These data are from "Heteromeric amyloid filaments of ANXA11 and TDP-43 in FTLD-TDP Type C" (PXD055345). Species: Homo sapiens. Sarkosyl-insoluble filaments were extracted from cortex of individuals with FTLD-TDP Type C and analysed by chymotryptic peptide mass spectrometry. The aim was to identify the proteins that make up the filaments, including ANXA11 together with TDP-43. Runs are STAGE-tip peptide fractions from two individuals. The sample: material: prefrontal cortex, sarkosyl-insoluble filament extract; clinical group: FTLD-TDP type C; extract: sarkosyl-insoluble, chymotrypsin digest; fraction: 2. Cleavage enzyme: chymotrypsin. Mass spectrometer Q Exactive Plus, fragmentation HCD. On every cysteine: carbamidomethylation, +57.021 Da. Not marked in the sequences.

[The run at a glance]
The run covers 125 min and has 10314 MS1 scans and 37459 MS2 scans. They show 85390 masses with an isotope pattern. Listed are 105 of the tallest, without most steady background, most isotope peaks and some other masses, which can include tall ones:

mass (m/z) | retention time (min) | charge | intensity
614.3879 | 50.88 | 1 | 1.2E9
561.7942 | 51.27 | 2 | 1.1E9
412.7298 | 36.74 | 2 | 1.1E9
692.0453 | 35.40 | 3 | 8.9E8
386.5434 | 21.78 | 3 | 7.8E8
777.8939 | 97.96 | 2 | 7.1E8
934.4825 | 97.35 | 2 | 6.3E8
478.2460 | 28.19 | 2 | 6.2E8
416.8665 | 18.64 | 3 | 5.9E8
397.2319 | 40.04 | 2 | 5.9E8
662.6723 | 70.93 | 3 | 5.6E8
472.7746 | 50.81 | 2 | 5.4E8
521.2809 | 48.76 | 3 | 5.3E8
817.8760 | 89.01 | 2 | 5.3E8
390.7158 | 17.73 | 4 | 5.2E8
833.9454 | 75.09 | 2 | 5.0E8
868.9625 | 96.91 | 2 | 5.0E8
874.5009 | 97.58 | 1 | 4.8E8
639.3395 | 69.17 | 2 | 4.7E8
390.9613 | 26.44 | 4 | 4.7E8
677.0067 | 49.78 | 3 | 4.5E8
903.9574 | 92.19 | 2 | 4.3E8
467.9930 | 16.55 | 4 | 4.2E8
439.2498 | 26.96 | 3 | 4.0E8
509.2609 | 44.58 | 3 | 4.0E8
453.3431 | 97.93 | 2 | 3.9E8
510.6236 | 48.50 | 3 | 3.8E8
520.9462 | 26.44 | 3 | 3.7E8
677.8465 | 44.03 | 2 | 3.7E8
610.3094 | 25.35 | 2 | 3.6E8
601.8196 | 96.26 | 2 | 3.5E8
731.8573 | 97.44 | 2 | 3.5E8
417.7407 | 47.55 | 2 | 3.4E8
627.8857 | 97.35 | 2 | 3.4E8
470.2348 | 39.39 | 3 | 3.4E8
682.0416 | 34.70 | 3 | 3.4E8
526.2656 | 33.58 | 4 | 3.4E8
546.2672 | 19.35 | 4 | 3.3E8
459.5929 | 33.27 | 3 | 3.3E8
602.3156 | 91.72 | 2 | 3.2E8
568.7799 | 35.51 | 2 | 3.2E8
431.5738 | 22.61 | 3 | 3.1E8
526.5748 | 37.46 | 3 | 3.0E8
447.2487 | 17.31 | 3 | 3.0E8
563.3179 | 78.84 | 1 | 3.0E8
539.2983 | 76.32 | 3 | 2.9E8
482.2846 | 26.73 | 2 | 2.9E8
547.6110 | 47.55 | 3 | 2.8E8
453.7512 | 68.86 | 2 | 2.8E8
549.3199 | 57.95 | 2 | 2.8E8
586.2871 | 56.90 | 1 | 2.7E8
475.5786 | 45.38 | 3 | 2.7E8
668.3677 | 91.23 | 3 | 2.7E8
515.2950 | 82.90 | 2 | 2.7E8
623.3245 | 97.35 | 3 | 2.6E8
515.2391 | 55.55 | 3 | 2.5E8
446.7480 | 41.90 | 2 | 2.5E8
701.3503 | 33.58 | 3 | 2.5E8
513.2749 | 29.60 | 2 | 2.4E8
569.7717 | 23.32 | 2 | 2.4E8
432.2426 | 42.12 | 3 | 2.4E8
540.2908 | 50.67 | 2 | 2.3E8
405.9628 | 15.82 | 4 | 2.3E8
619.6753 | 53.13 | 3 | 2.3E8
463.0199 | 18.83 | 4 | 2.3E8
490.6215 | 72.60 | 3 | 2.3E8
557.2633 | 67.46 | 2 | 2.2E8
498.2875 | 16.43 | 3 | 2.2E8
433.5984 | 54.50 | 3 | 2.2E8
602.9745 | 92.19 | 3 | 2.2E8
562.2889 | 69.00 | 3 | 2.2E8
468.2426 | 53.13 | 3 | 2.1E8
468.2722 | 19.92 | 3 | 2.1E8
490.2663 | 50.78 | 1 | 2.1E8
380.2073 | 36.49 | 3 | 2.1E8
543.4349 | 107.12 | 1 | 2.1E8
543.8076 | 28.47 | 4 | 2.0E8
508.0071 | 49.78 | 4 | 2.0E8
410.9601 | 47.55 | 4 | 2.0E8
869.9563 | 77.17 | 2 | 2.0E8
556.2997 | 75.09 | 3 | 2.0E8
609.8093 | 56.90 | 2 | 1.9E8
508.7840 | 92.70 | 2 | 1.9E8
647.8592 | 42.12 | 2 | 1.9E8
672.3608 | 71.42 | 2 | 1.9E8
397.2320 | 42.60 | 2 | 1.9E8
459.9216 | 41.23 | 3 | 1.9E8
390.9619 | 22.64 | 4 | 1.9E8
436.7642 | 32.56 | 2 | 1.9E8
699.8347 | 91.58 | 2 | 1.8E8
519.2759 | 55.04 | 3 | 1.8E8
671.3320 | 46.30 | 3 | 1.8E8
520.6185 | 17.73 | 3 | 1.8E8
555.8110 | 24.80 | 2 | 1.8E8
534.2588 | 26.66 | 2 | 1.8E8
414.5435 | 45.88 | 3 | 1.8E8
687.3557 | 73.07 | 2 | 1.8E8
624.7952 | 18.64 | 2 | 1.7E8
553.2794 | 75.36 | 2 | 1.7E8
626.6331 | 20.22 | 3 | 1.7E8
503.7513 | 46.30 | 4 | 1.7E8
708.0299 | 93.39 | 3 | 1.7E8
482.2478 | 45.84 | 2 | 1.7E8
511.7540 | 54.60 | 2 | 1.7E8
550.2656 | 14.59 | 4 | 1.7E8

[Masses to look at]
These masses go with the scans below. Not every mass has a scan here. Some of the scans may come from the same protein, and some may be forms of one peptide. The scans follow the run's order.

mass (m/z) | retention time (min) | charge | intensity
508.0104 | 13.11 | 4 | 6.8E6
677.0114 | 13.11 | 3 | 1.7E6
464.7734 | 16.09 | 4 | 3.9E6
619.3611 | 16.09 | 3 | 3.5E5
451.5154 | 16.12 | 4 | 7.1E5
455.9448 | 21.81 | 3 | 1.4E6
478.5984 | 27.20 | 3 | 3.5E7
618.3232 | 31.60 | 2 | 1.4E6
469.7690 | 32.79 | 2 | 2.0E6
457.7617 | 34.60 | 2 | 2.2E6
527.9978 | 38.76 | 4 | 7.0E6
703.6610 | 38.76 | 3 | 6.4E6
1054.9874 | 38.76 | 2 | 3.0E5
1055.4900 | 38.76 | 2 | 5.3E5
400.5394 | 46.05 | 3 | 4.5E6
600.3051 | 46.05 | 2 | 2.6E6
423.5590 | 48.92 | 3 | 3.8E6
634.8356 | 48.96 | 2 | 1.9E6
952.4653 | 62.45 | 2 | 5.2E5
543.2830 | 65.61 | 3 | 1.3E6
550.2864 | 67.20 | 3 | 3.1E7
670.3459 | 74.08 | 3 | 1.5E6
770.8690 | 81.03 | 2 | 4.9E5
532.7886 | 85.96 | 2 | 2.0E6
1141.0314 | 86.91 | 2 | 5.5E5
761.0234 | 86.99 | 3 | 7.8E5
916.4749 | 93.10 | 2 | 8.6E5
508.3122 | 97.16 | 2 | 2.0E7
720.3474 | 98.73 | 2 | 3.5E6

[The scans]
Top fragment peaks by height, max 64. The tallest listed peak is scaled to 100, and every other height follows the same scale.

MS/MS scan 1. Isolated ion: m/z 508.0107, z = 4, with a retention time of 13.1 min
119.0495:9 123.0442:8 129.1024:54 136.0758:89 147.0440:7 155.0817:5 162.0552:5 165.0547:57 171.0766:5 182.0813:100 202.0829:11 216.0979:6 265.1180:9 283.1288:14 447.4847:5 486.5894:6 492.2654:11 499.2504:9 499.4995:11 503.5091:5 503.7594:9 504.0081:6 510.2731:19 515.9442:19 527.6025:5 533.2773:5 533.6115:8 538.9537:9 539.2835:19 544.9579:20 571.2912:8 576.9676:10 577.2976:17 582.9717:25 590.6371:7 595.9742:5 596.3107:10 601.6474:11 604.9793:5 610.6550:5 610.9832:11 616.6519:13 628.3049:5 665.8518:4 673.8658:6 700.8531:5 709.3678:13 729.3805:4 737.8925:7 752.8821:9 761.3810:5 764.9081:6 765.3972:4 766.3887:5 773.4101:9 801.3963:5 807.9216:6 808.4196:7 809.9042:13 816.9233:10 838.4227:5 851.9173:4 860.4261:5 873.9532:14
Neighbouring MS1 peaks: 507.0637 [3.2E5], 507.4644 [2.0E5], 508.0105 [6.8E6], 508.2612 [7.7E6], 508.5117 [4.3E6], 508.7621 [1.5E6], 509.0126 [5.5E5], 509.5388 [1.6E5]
First choice: KSSEGSGKKKLSEQASNTY (90%)
Source protein: 1-phosphatidylinositol 4,5-bisphosphate phosphodiesterase beta-1 (PLCB1, Q9NQ66)
Assigned peaks:
182.0813  y1
283.1288  y2
533.2773  y15+++
761.3810  b8
673.8658  b13++
737.8925  b14++
492.2654  b14+++
773.4101  b15++
515.9442  b15+++
816.9233  b16++
544.9579  b16+++
873.9532  b17++
582.9717  b17+++
616.6519  b18+++
265.1180  y2-H2O
729.3805  b14-NH3++
764.9081  b15-NH3++
807.9216  b16-H2O++
808.4196  b16-NH3++
503.5091  parent-H2O++++
503.7594  parent-NH3++++
202.0829  int. SN
216.0979  int. NT
136.0758  imm(Y)
504.0081  parent-NH3++++ isotope
533.6115  y15+++ isotope

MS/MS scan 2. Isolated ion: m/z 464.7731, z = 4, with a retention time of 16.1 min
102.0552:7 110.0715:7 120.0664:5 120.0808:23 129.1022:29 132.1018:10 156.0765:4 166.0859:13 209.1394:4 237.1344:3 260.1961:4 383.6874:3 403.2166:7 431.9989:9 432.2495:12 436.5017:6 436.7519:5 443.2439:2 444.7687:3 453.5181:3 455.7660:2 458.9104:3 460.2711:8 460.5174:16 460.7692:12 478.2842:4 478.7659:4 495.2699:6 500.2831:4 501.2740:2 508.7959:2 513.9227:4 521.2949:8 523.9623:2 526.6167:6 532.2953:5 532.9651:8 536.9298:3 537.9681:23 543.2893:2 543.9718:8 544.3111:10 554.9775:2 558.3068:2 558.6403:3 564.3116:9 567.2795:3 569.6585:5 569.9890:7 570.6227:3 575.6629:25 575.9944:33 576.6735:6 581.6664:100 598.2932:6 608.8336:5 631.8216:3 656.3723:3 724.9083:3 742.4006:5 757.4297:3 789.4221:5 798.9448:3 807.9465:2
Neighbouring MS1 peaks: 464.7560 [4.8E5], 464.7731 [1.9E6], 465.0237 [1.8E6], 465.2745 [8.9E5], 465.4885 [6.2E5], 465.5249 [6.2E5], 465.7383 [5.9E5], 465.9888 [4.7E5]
First choice: IKRLEEAQSKRQEKL (99%)
Source protein: 1-phosphatidylinositol 4,5-bisphosphate phosphodiesterase beta-1 (PLCB1, Q9NQ66)
Assigned peaks:
132.1018  y1
260.1961  y2
444.7687  y7++
508.7959  y8++
544.3111  y9++
608.8336  y10++
807.9465  y13++
581.6664  y14+++
436.5017  y14++++
798.9448  b13++
532.9651  b13+++
575.6629  b14+++
656.3723  y5-NH3
500.2831  y8-NH3++
460.2711  parent-H2O++++
460.5174  parent-NH3++++
102.0552  imm(E)
436.7519  y14++++ isotope
460.7692  parent-NH3++++ isotope
575.9944  b14+++ isotope

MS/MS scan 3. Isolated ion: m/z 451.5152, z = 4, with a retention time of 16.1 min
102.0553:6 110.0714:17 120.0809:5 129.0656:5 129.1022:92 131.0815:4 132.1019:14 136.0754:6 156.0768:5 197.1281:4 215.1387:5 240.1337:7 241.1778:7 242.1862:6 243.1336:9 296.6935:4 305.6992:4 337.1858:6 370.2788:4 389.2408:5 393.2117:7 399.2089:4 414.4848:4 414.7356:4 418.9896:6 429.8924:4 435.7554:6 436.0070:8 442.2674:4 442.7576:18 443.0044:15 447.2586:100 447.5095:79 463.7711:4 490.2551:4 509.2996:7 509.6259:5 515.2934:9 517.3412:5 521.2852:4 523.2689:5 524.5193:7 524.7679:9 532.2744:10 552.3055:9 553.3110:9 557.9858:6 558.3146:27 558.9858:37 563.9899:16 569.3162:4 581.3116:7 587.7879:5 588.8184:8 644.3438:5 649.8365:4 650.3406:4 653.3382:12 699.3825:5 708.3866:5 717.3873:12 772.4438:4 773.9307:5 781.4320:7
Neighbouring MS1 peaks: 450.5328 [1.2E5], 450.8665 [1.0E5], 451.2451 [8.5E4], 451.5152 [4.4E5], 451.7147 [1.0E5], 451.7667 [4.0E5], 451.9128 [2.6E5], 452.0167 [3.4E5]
First choice: KKLKEICEKEKKEL (99%)
Source protein: 1-phosphatidylinositol 4,5-bisphosphate phosphodiesterase beta-1 (PLCB1, Q9NQ66)
Assigned peaks:
132.1019  y1
389.2408  y3
517.3412  y4
532.2744  y8++
588.8184  y9++
653.3382  y10++
717.3873  y11++
773.9307  y12++
558.9858  y13+++
129.1022  b2++
370.2788  b3
515.2934  b8++
557.9858  b13+++
243.1336  y2-H2O
523.2689  y8-H2O++
708.3866  y11-H2O++
241.1778  b4-NH3++
305.6992  b5-NH3++
447.2586  parent-NH3++++
242.1862  int. KL
102.0553  imm(E)
447.5095  parent-NH3++++ isotope

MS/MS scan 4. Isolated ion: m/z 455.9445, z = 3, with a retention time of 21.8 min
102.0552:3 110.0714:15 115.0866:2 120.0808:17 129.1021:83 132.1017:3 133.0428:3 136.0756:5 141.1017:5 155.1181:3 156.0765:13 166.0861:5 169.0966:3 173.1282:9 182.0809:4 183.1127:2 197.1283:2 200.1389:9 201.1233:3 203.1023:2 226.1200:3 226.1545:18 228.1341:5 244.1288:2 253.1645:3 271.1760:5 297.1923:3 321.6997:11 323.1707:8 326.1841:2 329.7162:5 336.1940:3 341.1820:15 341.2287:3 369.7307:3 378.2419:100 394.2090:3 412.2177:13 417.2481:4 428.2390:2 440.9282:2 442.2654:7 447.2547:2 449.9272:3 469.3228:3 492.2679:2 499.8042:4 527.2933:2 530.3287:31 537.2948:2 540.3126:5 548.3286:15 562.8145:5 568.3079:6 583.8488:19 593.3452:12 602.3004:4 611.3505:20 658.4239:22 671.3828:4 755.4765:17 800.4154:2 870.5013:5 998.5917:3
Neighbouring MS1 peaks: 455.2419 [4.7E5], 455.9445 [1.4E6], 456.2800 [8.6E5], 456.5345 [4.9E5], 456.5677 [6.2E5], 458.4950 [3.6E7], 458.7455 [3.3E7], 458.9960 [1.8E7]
First choice: AKAPKDPKLREL (99%)
Source protein: 1-phosphatidylinositol 4,5-bisphosphate phosphodiesterase beta-1 (PLCB1, Q9NQ66)
Assigned peaks:
132.1017  y1
417.2481  y3
530.3287  y4
658.4239  y5
329.7162  y5++
755.4765  y6
378.2419  y6++
870.5013  y7
998.5917  y8
499.8042  y8++
548.3286  y9++
583.8488  y10++
200.1389  b2
271.1760  b3
611.3505  b6
369.7307  y6-NH3++
183.1127  b2-NH3
253.1645  b3-H2O
593.3452  b6-H2O
141.1017  int. AP-CO
169.0966  int. AP
226.1545  int. PK
244.1288  int. KD
297.1923  int. KAP
341.1820  int. PKD
412.2177  int. APKD
102.0552  imm(E)

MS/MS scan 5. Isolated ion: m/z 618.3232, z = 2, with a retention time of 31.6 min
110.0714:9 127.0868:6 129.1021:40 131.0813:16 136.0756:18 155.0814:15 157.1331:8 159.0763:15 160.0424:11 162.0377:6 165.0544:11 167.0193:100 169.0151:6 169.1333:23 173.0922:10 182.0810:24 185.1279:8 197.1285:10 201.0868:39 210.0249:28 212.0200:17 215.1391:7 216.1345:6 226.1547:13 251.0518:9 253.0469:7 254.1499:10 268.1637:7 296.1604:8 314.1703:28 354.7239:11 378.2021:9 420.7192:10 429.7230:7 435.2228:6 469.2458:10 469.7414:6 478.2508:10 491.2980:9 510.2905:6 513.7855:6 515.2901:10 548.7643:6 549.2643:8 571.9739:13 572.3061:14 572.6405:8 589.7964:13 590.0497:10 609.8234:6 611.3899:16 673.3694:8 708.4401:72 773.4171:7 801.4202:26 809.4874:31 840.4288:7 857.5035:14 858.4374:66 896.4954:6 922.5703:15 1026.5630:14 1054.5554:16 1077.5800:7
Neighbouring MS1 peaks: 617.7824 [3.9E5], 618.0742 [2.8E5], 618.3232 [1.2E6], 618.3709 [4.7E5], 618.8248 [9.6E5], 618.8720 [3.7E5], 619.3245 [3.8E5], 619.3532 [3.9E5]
First choice: SATVRASQGPVY (99%)
Source protein: Calcium-regulated heat-stable protein 1 (CARHSP1, Q9Y2V2)
Assigned peaks:
182.0810  y1
378.2021  y3
435.2228  y4
1077.5800  y10
159.0763  b2
515.2901  b5
673.3694  b7
801.4202  b8
858.4374  b9
429.7230  b9++
478.2508  b10++
1054.5554  b11
840.4288  b9-H2O
420.7192  b9-H2O++
469.2458  b10-H2O++
469.7414  b10-NH3++
131.0813  a2
1026.5630  a11
254.1499  int. GPV
136.0756  imm(Y)

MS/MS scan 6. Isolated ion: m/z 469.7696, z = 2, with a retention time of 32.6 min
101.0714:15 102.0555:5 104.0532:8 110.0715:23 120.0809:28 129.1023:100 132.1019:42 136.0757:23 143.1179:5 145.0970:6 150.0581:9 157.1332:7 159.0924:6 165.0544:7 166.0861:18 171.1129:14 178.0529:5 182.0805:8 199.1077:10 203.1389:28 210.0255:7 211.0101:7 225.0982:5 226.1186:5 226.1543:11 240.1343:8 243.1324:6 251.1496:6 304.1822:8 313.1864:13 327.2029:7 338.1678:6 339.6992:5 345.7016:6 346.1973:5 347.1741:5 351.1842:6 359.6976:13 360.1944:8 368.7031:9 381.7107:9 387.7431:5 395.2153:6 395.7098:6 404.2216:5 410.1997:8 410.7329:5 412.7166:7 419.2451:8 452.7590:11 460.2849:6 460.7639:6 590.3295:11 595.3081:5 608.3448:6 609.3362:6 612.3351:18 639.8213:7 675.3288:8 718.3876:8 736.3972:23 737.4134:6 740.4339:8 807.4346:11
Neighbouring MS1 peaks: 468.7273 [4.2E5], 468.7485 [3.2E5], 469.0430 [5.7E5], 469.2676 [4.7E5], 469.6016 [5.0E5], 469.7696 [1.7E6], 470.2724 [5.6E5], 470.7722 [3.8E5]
First choice: TPKPPSQAL (95%)
Source protein: 1-phosphatidylinositol 4,5-bisphosphate phosphodiesterase beta-1 (PLCB1, Q9NQ66)
Assigned peaks:
132.1019  y1
203.1389  y2
612.3351  y6
740.4339  y7
419.2451  y8++
199.1077  b2
327.2029  b3
608.3448  b6
736.3972  b7
368.7031  b7++
807.4346  b8
404.2216  b8++
313.1864  y3-H2O
595.3081  y6-NH3
410.7329  y8-NH3++
590.3295  b6-H2O
718.3876  b7-H2O
359.6976  b7-H2O++
395.2153  b8-H2O++
395.7098  b8-NH3++
171.1129  a2
460.7639  parent-H2O++
101.0714  imm(Q)

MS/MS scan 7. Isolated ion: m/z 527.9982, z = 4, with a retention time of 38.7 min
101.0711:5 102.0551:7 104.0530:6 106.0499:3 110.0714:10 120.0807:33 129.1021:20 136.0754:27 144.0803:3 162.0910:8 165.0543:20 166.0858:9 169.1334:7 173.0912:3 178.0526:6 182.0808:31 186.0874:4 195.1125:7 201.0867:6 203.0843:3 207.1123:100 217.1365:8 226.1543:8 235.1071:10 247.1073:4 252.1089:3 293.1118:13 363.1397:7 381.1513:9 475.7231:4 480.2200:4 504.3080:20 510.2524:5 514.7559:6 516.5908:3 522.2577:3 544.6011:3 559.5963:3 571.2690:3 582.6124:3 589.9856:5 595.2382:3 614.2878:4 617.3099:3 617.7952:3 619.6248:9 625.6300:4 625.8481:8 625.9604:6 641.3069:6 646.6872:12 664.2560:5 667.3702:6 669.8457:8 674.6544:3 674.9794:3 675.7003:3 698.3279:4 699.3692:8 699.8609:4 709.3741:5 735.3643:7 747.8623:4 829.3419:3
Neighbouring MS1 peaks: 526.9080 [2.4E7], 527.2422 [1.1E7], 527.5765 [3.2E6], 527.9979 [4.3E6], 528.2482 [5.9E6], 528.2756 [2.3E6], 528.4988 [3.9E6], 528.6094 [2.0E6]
First choice: SFENHVDSPKQQAKMAEY (99%)
Source protein: 1-phosphatidylinositol 4,5-bisphosphate phosphodiesterase beta-1 (PLCB1, Q9NQ66)
Assigned peaks:
182.0808  y1
641.3069  y5
698.3279  y12++
747.8623  y13++
544.6011  y14+++
582.6124  y15+++
625.6300  y16+++
674.6544  y17+++
235.1071  b2
829.3419  b7
571.2690  b10++
293.1118  y2-H2O
475.7231  y8-H2O++
207.1123  a2
173.0912  int. AE-CO
201.0867  int. AE
203.0843  int. MA
226.1543  int. PK
252.1089  int. NH
363.1397  int. ENH-H2O
381.1513  int. ENH
480.2200  int. ENHV
101.0711  imm(Q)
102.0551  imm(E)
104.0530  imm(M)
110.0714  imm(H)
120.0807  imm(F)
136.0754  imm(Y)
625.9604  y16+++ isotope

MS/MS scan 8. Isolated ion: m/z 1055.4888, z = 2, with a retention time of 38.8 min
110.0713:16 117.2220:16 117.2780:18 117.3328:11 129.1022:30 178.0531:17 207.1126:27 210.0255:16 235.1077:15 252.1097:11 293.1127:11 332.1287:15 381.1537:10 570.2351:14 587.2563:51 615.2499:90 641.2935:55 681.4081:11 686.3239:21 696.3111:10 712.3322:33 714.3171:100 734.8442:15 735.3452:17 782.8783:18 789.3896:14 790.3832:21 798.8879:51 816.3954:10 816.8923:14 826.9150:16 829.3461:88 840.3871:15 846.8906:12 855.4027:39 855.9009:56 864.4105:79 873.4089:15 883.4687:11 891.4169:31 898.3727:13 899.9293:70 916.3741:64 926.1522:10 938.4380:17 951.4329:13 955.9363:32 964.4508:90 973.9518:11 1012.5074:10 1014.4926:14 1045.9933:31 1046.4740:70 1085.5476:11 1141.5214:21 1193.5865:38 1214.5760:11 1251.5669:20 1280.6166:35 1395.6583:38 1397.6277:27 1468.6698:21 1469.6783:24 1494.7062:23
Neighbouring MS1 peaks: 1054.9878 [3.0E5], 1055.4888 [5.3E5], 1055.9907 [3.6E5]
First choice: SFENHVDSPKQQAKMAEY with an M+1 precursor (99%)
Source protein: 1-phosphatidylinositol 4,5-bisphosphate phosphodiesterase beta-1 (PLCB1, Q9NQ66)
Assigned peaks:
641.2935  y5
712.3322  y6
840.3871  y7
1193.5865  y10
1280.6166  y11
1395.6583  y12
1494.7062  y13
816.3954  y14++
873.4089  y15++
235.1077  b2
615.2499  b5
714.3171  b6
829.3461  b7
916.3741  b8
1141.5214  b10
1397.6277  b12
1468.6698  b13
734.8442  b13++
798.8879  b14++
864.4105  b15++
899.9293  b16++
964.4508  b17++
293.1127  y2-H2O
951.4329  y8-NH3
696.3111  b6-H2O
898.3727  b8-H2O
1251.5669  b11-H2O
790.3832  b14-NH3++
855.4027  b15-H2O++
855.9009  b15-NH3++
891.4169  b16-NH3++
955.9363  b17-NH3++
207.1126  a2
587.2563  a5
686.3239  a6
1045.9933  parent-H2O++
1046.4740  parent-NH3++
252.1097  int. NH
332.1287  int. MAE
110.0713  imm(H)
735.3452  b13++ isotope
816.8923  y14++ isotope
1469.6783  b13 isotope

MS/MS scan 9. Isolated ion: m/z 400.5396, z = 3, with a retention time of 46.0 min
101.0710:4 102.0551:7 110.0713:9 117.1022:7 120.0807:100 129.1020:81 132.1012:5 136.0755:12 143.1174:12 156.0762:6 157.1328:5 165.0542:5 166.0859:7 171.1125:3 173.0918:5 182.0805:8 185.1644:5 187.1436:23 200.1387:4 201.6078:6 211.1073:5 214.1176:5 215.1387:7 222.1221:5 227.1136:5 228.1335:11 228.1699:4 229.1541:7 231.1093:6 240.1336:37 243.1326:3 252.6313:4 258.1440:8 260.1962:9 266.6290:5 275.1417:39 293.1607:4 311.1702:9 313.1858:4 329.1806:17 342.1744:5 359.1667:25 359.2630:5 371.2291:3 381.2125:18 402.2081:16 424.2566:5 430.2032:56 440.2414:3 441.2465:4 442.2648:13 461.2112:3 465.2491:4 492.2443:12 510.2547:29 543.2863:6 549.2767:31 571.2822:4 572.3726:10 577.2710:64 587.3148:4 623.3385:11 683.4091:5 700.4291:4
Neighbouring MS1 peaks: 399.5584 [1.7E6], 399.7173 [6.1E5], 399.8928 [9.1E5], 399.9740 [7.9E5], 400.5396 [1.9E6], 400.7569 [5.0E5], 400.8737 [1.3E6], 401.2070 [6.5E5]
First choice: SRDAFLEKAY (99%)
Source protein: 1-phosphatidylinositol 4,5-bisphosphate phosphodiesterase beta-1 (PLCB1, Q9NQ66)
Assigned peaks:
182.0805  y1
381.2125  y3
510.2547  y4
623.3385  y5
359.1667  b3
430.2032  b4
577.2710  b5
492.2443  y4-H2O
227.1136  b2-NH3
465.2491  b8-H2O++
402.2081  a4
549.2767  a5
200.1387  int. KA
215.1387  int. LE-CO
240.1336  int. EK-H2O
243.1326  int. LE
258.1440  int. EK
311.1702  int. EKA-H2O
329.1806  int. EKA
371.2291  int. LEK
442.2648  int. LEKA
102.0551  imm(E)
120.0807  imm(F)
136.0755  imm(Y)

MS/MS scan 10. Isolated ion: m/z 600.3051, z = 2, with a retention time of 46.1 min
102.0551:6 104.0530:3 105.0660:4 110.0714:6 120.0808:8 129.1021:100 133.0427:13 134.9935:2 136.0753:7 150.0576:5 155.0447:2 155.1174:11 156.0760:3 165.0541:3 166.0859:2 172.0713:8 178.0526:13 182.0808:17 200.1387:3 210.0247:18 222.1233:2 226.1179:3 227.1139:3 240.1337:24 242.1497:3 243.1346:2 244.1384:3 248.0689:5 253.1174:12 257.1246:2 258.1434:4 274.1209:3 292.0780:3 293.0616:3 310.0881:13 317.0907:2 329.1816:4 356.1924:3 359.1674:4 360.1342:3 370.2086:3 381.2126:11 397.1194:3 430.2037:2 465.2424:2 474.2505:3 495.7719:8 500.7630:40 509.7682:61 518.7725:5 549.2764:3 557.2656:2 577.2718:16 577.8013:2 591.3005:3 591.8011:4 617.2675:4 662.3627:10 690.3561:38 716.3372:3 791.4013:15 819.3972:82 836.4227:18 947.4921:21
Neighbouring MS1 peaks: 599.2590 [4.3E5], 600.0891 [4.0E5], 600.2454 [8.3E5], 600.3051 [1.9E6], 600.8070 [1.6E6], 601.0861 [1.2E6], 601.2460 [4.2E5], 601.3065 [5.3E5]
The same neutral mass as scan 9, at another charge and at about the same time. Shared peaks include that scan's b3, b4, b5, y1 and y3.
First choice: SRDAFLEKAY (99%)
Source protein: 1-phosphatidylinositol 4,5-bisphosphate phosphodiesterase beta-1 (PLCB1, Q9NQ66)
Assigned peaks:
182.0808  y1
253.1174  y2
381.2126  y3
244.1384  b2
359.1674  b3
430.2037  b4
577.2718  b5
690.3561  b6
819.3972  b7
947.4921  b8
474.2505  b8++
509.7682  b9++
227.1139  b2-NH3
465.2424  b8-H2O++
500.7630  b9-H2O++
549.2764  a5
662.3627  a6
791.4013  a7
591.3005  parent-H2O++
200.1387  int. KA
240.1337  int. EK-H2O
243.1346  int. LE
258.1434  int. EK
329.1816  int. EKA
102.0551  imm(E)
120.0808  imm(F)
136.0753  imm(Y)
591.8011  parent-H2O++ isotope

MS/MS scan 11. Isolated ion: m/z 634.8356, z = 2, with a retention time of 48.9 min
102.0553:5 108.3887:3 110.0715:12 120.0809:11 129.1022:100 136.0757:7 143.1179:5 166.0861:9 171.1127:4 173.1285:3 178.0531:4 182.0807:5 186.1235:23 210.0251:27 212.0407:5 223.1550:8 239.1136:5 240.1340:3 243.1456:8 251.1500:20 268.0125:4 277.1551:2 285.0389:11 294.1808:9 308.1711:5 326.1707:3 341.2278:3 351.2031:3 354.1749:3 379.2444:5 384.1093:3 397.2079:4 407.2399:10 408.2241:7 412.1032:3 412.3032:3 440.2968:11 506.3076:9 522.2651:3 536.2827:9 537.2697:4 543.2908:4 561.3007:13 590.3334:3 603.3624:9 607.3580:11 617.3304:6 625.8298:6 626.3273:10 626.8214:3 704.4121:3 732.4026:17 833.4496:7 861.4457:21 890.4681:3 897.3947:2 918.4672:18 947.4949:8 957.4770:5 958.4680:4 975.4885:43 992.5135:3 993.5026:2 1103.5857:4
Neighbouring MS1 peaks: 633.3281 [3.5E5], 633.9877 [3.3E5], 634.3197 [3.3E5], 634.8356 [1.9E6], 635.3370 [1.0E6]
First choice: RIAVYEEGGKF (99%)
Source protein: 1-phosphatidylinositol 4,5-bisphosphate phosphodiesterase beta-1 (PLCB1, Q9NQ66)
Assigned peaks:
166.0861  y1
294.1808  y2
351.2031  y3
408.2241  y4
537.2697  y5
341.2278  b3
440.2968  b4
603.3624  b5
732.4026  b6
861.4457  b7
918.4672  b8
975.4885  b9
1103.5857  b10
277.1551  y2-NH3
957.4770  b9-H2O
958.4680  b9-NH3
543.2908  b10-H2O++
412.3032  a4
704.4121  a6
833.4496  a7
890.4681  a8
947.4949  a9
625.8298  parent-H2O++
626.3273  parent-NH3++
243.1456  int. GGK
102.0553  imm(E)
120.0809  imm(F)
136.0757  imm(Y)

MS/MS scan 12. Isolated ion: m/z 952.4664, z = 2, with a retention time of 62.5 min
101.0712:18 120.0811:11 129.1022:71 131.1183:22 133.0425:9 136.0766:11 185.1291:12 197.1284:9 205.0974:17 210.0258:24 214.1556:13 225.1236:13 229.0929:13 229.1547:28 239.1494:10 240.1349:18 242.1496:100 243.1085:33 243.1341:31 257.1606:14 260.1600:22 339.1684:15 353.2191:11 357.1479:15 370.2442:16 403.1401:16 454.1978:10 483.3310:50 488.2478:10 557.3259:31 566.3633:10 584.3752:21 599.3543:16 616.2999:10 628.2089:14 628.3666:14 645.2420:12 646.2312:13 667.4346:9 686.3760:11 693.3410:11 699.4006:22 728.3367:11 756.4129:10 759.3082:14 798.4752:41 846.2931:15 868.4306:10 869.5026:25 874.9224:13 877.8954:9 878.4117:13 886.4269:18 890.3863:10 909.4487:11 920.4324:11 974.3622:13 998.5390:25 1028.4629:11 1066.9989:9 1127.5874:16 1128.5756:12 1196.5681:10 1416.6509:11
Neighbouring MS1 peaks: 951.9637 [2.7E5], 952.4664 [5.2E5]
First choice: IQKLTDVAEECQNNQL with an M+1 precursor (99%)
Source protein: 1-phosphatidylinositol 4,5-bisphosphate phosphodiesterase beta-1 (PLCB1, Q9NQ66)
Assigned peaks:
260.1600  y2
488.2478  y4
616.2999  y5
242.1496  b2
370.2442  b3
483.3310  b4
584.3752  b5
699.4006  b6
798.4752  b7
869.5026  b8
998.5390  b9
1127.5874  b10
886.4269  b15++
243.1341  y2-NH3
759.3082  y6-NH3
225.1236  b2-NH3
353.2191  b3-NH3
566.3633  b5-H2O
877.8954  b15-NH3++
214.1556  a2
229.0929  int. NN
243.1085  int. QN
257.1606  int. QK
357.1479  int. QNN
403.1401  int. CQN
101.0712  imm(Q)
133.0425  imm(C(cam))

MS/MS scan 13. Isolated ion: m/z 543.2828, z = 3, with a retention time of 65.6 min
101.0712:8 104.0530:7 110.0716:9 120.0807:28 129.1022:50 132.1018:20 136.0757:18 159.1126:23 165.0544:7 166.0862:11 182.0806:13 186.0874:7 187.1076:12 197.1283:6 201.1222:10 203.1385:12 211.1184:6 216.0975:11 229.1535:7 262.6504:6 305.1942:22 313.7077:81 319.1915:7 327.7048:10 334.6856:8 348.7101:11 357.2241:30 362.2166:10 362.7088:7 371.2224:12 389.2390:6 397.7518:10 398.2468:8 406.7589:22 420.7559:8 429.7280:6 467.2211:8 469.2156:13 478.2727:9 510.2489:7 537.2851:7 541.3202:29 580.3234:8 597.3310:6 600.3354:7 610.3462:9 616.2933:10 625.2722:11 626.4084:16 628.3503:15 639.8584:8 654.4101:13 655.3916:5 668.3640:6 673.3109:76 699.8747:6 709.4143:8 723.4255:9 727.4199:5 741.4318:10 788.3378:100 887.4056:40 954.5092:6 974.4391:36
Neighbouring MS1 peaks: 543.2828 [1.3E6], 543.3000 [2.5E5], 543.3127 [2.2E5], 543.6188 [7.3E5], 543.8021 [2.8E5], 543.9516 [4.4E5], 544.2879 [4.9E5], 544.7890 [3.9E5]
First choice: ARKGQISVDGFMRY (99%)
Source protein: 1-phosphatidylinositol 4,5-bisphosphate phosphodiesterase beta-1 (PLCB1, Q9NQ66)
Assigned peaks:
182.0806  y1
469.2156  y3
616.2933  y4
673.3109  y5
788.3378  y6
887.4056  y7
974.4391  y8
541.3202  b5
654.4101  b6
327.7048  b6++
741.4318  b7
371.2224  b7++
420.7559  b8++
478.2727  b9++
580.3234  b11++
211.1184  b2-NH3
262.6504  b5-NH3++
319.1915  b6-NH3++
723.4255  b7-H2O
362.2166  b7-H2O++
362.7088  b7-NH3++
626.4084  a6
537.2851  parent-H2O+++
159.1126  int. SV-CO
186.0874  int. GQ
187.1076  int. SV
201.1222  int. IS
101.0712  imm(Q)
104.0530  imm(M)
120.0807  imm(F)
136.0757  imm(Y)

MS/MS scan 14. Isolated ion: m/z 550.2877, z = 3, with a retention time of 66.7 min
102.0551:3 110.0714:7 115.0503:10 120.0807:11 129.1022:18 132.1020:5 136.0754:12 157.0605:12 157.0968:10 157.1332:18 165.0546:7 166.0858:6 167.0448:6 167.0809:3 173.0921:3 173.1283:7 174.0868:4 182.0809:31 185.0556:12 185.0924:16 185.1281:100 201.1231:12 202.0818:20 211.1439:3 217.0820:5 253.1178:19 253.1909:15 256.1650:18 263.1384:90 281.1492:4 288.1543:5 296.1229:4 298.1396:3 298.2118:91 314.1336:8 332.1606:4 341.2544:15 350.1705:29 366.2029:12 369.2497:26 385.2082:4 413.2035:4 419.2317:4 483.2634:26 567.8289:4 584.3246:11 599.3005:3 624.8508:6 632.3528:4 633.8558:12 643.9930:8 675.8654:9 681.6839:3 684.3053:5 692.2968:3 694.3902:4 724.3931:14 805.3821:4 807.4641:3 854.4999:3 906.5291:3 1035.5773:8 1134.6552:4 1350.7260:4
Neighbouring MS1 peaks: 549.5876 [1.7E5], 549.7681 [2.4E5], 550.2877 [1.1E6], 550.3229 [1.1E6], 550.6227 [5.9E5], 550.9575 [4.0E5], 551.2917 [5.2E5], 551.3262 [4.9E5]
First choice: SNPSEVEVLREKVY (99%)
Source protein: Retinoic acid receptor RXR-beta (RXRB, P28702)
Assigned peaks:
182.0809  y1
281.1492  y2
694.3902  y5
807.4641  y6
1035.5773  y8
1134.6552  y9
567.8289  y9++
632.3528  y10++
1350.7260  y11
675.8654  y11++
724.3931  y12++
483.2634  y12+++
202.0818  b2
263.1384  y2-H2O
185.0556  b2-NH3
174.0868  a2
102.0551  imm(E)
136.0754  imm(Y)

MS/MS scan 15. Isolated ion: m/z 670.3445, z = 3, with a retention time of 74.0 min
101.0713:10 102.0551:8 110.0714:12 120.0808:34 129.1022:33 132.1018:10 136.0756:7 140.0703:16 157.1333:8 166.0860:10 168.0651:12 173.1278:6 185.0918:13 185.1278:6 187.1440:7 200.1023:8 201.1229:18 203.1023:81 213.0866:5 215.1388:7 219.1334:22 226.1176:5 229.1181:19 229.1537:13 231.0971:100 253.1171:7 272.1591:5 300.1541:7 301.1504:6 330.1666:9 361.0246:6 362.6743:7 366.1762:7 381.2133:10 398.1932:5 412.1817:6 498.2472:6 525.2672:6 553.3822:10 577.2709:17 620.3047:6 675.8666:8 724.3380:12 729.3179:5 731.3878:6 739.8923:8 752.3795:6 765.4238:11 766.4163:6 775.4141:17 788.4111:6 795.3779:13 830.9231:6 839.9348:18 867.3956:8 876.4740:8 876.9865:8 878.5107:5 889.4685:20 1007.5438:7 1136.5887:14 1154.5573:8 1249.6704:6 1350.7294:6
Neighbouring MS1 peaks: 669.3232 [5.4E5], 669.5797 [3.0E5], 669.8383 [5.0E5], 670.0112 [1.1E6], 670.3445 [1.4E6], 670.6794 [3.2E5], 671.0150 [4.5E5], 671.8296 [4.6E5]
First choice: TEVEAQTIEELKQQKSF with an M+1 precursor (99%)
Source protein: 1-phosphatidylinositol 4,5-bisphosphate phosphodiesterase beta-1 (PLCB1, Q9NQ66)
Assigned peaks:
166.0860  y1
253.1171  y2
381.2133  y3
765.4238  y6
878.5107  y7
1007.5438  y8
1136.5887  y9
1249.6704  y10
1350.7294  y11
675.8666  y11++
739.8923  y12++
775.4141  y13++
839.9348  y14++
889.4685  y15++
231.0971  b2
330.1666  b3
620.3047  y5-NH3
731.3878  y12-NH3++
766.4163  y13-H2O++
830.9231  y14-H2O++
213.0866  b2-H2O
203.1023  a2
187.1440  int. TI-CO
200.1023  int. AQ
201.1229  int. EV-CO
215.1388  int. TI
229.1181  int. EV
300.1541  int. VEA
301.1504  int. AQT
101.0713  imm(Q)
102.0551  imm(E)
120.0808  imm(F)

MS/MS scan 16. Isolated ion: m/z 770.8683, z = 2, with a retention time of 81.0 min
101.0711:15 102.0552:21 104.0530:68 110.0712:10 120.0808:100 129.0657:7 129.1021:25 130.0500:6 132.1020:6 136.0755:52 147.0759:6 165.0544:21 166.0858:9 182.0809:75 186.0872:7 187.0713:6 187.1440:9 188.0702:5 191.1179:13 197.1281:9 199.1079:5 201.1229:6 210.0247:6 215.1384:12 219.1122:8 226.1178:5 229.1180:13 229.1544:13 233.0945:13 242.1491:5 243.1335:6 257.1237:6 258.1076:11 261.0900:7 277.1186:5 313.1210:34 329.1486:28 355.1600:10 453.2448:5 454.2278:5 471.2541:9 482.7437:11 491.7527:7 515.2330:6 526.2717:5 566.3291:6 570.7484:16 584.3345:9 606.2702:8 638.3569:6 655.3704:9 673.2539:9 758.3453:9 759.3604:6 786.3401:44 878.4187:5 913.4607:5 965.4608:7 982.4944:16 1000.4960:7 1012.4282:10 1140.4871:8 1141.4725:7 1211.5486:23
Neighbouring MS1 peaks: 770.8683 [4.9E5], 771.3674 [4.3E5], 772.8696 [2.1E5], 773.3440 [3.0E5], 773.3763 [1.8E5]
First choice: LTAGQLAGNSSVEMY (99%)
Source protein: 1-phosphatidylinositol 4,5-bisphosphate phosphodiesterase beta-1 (PLCB1, Q9NQ66)
Assigned peaks:
182.0809  y1
313.1210  y2
215.1384  b2
471.2541  b5
584.3345  b6
655.3704  b7
913.4607  b10
1000.4960  b11
197.1281  b2-H2O
453.2448  b5-H2O
454.2278  b5-NH3
566.3291  b6-H2O
638.3569  b7-NH3
982.4944  b11-H2O
187.1440  a2
242.1491  int. LAG
257.1237  int. AGQ
101.0711  imm(Q)
102.0552  imm(E)
104.0530  imm(M)
136.0755  imm(Y)
Probable co-eluting peptide: AGEYDHLPEQAFY/2 at m/z 770.34, with b2 129.0657, b3 258.1076, y2 329.1486, b6 673.2539, b7 786.3401, b9 1012.4282, b10 1140.4871

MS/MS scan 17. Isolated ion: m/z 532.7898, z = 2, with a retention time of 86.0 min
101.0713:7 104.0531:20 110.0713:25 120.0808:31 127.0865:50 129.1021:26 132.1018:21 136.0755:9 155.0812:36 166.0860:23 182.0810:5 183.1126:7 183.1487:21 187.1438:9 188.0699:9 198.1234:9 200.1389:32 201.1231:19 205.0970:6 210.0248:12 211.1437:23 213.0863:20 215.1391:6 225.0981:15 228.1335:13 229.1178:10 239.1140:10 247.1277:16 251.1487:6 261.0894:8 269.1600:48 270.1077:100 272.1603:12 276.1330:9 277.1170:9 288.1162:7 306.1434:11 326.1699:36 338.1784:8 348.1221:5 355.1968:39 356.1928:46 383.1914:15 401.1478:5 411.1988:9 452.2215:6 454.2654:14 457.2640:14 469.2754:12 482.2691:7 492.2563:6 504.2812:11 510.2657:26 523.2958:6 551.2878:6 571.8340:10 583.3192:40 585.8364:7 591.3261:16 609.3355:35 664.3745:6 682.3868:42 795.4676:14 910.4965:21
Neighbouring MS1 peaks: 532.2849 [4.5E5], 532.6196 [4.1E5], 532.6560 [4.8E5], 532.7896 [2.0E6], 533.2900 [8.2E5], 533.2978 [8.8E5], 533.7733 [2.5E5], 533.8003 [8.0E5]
First choice: GPDLVNISHL (99%)
Source protein: 1-phosphatidylinositol 4,5-bisphosphate phosphodiesterase beta-1 (PLCB1, Q9NQ66)
Assigned peaks:
132.1018  y1
269.1600  y2
356.1928  y3
469.2754  y4
583.3192  y5
682.3868  y6
795.4676  y7
910.4965  y8
504.2812  y9++
155.0812  b2
270.1077  b3
383.1914  b4
251.1487  y2-H2O
338.1784  y3-H2O
664.3745  y6-H2O
127.0865  a2
355.1968  a4
183.1126  int. IS-H2O
200.1389  int. NI-CO
201.1231  int. IS
213.0863  int. PD
225.0981  int. SH
228.1335  int. NI
229.1178  int. DL
326.1699  int. PDL
452.2215  int. NISH
110.0713  imm(H)
Probable co-eluting peptide: THTAVVPLDL/2 at m/z 533.30, with b2 239.1140, y2 247.1277, b4 411.1988, y4 457.2640, b5 510.2657, b6 609.3355

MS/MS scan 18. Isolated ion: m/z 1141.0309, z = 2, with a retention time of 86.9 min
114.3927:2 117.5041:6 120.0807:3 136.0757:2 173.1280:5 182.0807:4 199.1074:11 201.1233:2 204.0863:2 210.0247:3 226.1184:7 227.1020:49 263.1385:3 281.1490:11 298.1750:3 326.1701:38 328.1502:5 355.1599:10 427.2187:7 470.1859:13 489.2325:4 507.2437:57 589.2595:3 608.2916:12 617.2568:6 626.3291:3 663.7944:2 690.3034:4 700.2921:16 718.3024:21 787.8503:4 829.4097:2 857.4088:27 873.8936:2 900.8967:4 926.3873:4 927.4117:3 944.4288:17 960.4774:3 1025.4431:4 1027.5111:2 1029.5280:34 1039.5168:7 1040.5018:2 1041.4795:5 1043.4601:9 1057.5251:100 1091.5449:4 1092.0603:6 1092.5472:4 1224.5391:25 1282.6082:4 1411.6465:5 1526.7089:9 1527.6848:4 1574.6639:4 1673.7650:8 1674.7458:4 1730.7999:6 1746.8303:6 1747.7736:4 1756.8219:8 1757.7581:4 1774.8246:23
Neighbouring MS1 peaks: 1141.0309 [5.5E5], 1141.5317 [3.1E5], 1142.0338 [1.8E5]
First choice: SLPSSRNDSIPQEDFTPEVY (99%)
Source protein: 1-phosphatidylinositol 4,5-bisphosphate phosphodiesterase beta-1 (PLCB1, Q9NQ66)
Assigned peaks:
182.0807  y1
281.1490  y2
507.2437  y4
608.2916  y5
1224.5391  y10
201.1233  b2
298.1750  b3
857.4088  b8
1057.5251  b10
1526.7089  b14
1673.7650  b15
1774.8246  b16
263.1385  y2-H2O
489.2325  y4-H2O
927.4117  b9-NH3
1039.5168  b10-H2O
1040.5018  b10-NH3
1756.8219  b16-H2O
173.1280  a2
829.4097  a8
1029.5280  a10
1746.8303  a16
199.1074  int. TP
226.1184  int. PQ
227.1020  int. PE
326.1701  int. PEV
328.1502  int. TPE
355.1599  int. PQE
427.2187  int. TPEV
470.1859  int. PQED
617.2568  int. PQEDF
718.3024  int. PQEDFT
120.0807  imm(F)
136.0757  imm(Y)

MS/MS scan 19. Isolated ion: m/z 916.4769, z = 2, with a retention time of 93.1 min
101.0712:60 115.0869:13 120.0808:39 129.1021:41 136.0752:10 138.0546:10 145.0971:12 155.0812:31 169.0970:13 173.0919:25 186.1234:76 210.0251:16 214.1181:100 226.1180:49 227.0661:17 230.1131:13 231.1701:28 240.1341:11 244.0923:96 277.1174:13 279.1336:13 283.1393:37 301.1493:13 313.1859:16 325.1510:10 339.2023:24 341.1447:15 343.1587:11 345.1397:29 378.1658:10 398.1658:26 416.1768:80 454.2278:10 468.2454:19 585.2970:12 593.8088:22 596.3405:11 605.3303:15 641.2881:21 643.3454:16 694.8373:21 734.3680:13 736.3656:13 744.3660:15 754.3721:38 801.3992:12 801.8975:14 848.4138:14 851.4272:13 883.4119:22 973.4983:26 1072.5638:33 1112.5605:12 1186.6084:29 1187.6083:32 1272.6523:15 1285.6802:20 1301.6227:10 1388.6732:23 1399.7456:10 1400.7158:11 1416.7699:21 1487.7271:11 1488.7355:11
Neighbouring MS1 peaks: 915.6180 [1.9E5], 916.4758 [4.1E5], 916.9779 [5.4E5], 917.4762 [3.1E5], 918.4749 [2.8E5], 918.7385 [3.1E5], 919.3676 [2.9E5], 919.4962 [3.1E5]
First choice: ATQDPQIEKTFEVNVL (99%)
Source protein: Estradiol 17-beta-dehydrogenase 11 (HSD17B11, Q8NBQ5)
Assigned peaks:
231.1701  y2
596.3405  y10++
1416.7699  y12
173.0919  b2
301.1493  b3
416.1768  b4
641.2881  b6
754.3721  b7
883.4119  b8
1112.5605  b10
1388.6732  b12
694.8373  b12++
1487.7271  b13
744.3660  b13++
801.3992  b14++
1399.7456  y12-NH3
155.0812  b2-H2O
283.1393  b3-H2O
398.1658  b4-H2O
736.3656  b7-H2O
145.0971  a2
313.1859  int. VNV
325.1510  int. EVN-H2O
339.2023  int. PQI
341.1447  int. QDP
343.1587  int. EVN
345.1397  int. TQD
378.1658  int. TFE
454.2278  int. DPQI
468.2454  int. PQIE
101.0712  imm(Q)
120.0808  imm(F)
801.8975  b14++ isotope
1488.7355  b13 isotope

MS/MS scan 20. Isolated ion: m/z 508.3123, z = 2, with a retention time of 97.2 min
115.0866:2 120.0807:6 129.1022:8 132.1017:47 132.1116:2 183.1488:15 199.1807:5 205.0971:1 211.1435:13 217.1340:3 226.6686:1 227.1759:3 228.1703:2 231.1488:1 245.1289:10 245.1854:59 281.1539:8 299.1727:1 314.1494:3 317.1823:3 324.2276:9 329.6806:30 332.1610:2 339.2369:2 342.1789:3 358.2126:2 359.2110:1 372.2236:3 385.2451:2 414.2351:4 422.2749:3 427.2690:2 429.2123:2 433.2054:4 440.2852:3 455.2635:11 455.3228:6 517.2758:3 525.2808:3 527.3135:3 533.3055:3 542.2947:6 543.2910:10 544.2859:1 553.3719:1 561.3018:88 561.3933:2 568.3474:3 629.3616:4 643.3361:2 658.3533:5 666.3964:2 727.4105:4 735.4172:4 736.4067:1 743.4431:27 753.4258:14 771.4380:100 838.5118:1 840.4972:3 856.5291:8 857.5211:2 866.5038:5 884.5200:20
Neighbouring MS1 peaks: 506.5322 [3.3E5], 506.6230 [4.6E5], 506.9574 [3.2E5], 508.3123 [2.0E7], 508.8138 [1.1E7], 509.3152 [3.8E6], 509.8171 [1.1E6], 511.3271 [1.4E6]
First choice: KTSPFPILL (99%)
Source protein: 1-phosphatidylinositol 4,5-bisphosphate phosphodiesterase beta-1 (PLCB1, Q9NQ66)
Assigned peaks:
132.1017  y1
245.1854  y2
455.3228  y4
317.1823  b3
414.2351  b4
561.3018  b5
281.1539  b5++
658.3533  b6
329.6806  b6++
771.4380  b7
884.5200  b8
227.1759  y2-H2O
299.1727  b3-H2O
543.2910  b5-H2O
753.4258  b7-H2O
866.5038  b8-H2O
533.3055  a5
743.4431  a7
856.5291  a8
183.1488  int. PI-CO
211.1435  int. PI
217.1340  int. PF-CO
245.1289  int. PF
314.1494  int. SPF-H2O
324.2276  int. PIL
332.1610  int. SPF
342.1789  int. PFP
358.2126  int. FPI
429.2123  int. SPFP
433.2054  int. TSPF
455.2635  int. PFPI
568.3474  int. PFPIL
120.0807  imm(F)

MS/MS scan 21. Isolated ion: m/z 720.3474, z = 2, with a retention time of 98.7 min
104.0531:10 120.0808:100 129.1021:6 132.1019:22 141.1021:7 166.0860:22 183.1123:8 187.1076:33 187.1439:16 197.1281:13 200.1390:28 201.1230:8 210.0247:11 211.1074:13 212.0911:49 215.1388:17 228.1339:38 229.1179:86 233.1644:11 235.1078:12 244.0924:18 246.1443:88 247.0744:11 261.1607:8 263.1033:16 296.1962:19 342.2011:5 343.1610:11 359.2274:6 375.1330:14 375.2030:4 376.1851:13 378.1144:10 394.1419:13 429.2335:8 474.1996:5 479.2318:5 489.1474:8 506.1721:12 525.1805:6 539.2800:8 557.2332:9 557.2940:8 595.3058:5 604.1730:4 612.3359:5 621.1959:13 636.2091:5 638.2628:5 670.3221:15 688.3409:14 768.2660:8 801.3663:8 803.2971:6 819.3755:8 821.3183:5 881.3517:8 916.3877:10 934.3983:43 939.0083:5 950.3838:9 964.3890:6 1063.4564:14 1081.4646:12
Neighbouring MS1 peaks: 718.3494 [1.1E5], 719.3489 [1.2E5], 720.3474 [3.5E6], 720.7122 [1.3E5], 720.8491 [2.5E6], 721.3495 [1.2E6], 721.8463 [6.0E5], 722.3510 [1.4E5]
First choice: LTVDQMMDFINL (99%)
Source protein: 1-phosphatidylinositol 4,5-bisphosphate phosphodiesterase beta-1 (PLCB1, Q9NQ66)
Assigned peaks:
132.1019  y1
246.1443  y2
359.2274  y3
215.1388  b2
429.2335  b4
557.2940  b5
688.3409  b6
819.3755  b7
934.3983  b8
1081.4646  b9
228.1339  y2-H2O
229.1179  y2-NH3
342.2011  y3-NH3
197.1281  b2-H2O
296.1962  b3-H2O
539.2800  b5-H2O
670.3221  b6-H2O
801.3663  b7-H2O
916.3877  b8-H2O
1063.4564  b9-H2O
187.1439  a2
183.1123  int. TV-H2O
201.1230  int. TV
233.1644  int. FI-CO
235.1078  int. DF-CO
244.0924  int. DQ
247.0744  int. MD
261.1607  int. FI
263.1033  int. DF
343.1610  int. VDQ
375.1330  int. DQM
375.2030  int. FIN
376.1851  int. DFI
378.1144  int. MMD
394.1419  int. MDF
474.1996  int. VDQM
506.1721  int. DQMM
525.1805  int. MMDF
104.0531  imm(M)
120.0808  imm(F)

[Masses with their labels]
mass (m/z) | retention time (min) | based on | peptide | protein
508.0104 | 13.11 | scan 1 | KSSEGSGKKKLSEQASNTY | PLCB1
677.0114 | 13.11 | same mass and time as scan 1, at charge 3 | KSSEGSGKKKLSEQASNTY | PLCB1
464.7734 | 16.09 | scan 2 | IKRLEEAQSKRQEKL | PLCB1
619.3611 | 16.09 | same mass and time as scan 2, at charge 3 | IKRLEEAQSKRQEKL | PLCB1
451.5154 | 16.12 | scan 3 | KKLKEICEKEKKEL | PLCB1
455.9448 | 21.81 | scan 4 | AKAPKDPKLREL | PLCB1
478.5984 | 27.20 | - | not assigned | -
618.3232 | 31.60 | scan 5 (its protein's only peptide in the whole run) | SATVRASQGPVY | CARHSP1 (rests on one peptide)
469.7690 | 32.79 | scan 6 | TPKPPSQAL | PLCB1
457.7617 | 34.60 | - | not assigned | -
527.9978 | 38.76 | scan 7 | SFENHVDSPKQQAKMAEY | PLCB1
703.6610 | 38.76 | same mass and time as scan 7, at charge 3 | SFENHVDSPKQQAKMAEY | PLCB1
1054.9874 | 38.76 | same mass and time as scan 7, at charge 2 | SFENHVDSPKQQAKMAEY | PLCB1
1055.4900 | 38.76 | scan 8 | SFENHVDSPKQQAKMAEY with an M+1 precursor | PLCB1
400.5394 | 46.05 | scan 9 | SRDAFLEKAY | PLCB1
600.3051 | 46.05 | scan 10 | SRDAFLEKAY | PLCB1
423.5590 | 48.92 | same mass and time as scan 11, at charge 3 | RIAVYEEGGKF | PLCB1
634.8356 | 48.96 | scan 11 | RIAVYEEGGKF | PLCB1
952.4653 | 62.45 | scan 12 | IQKLTDVAEECQNNQL with an M+1 precursor | PLCB1
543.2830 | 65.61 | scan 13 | ARKGQISVDGFMRY | PLCB1
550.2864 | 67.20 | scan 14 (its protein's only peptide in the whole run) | SNPSEVEVLREKVY | RXRB (rests on one peptide)
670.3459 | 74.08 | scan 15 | TEVEAQTIEELKQQKSF with an M+1 precursor | PLCB1
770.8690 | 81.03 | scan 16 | LTAGQLAGNSSVEMY | PLCB1
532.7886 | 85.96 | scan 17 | GPDLVNISHL | PLCB1
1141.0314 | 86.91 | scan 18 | SLPSSRNDSIPQEDFTPEVY | PLCB1
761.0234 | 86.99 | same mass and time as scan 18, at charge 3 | SLPSSRNDSIPQEDFTPEVY | PLCB1
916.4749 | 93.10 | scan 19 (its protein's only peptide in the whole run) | ATQDPQIEKTFEVNVL | HSD17B11 (rests on one peptide)
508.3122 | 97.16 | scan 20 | KTSPFPILL | PLCB1
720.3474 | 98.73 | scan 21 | LTVDQMMDFINL | PLCB1

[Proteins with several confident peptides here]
- Scans 1, 2, 3, 4, 6, 7, 8, 9, 10, 11, 12, 13, 15, 16, 17, 18, 20 and 21: 16 peptides of 1-phosphatidylinositol 4,5-bisphosphate phosphodiesterase beta-1 (PLCB1, Q9NQ66). These scans cover residues 78-89, 108-117, 147-156, 193-212, 240-251, 285-298, 335-349, 401-427, 472-490, 746-756, 871-879, 903-919, 1039-1068 and 1110-1124 of its 1216 residues.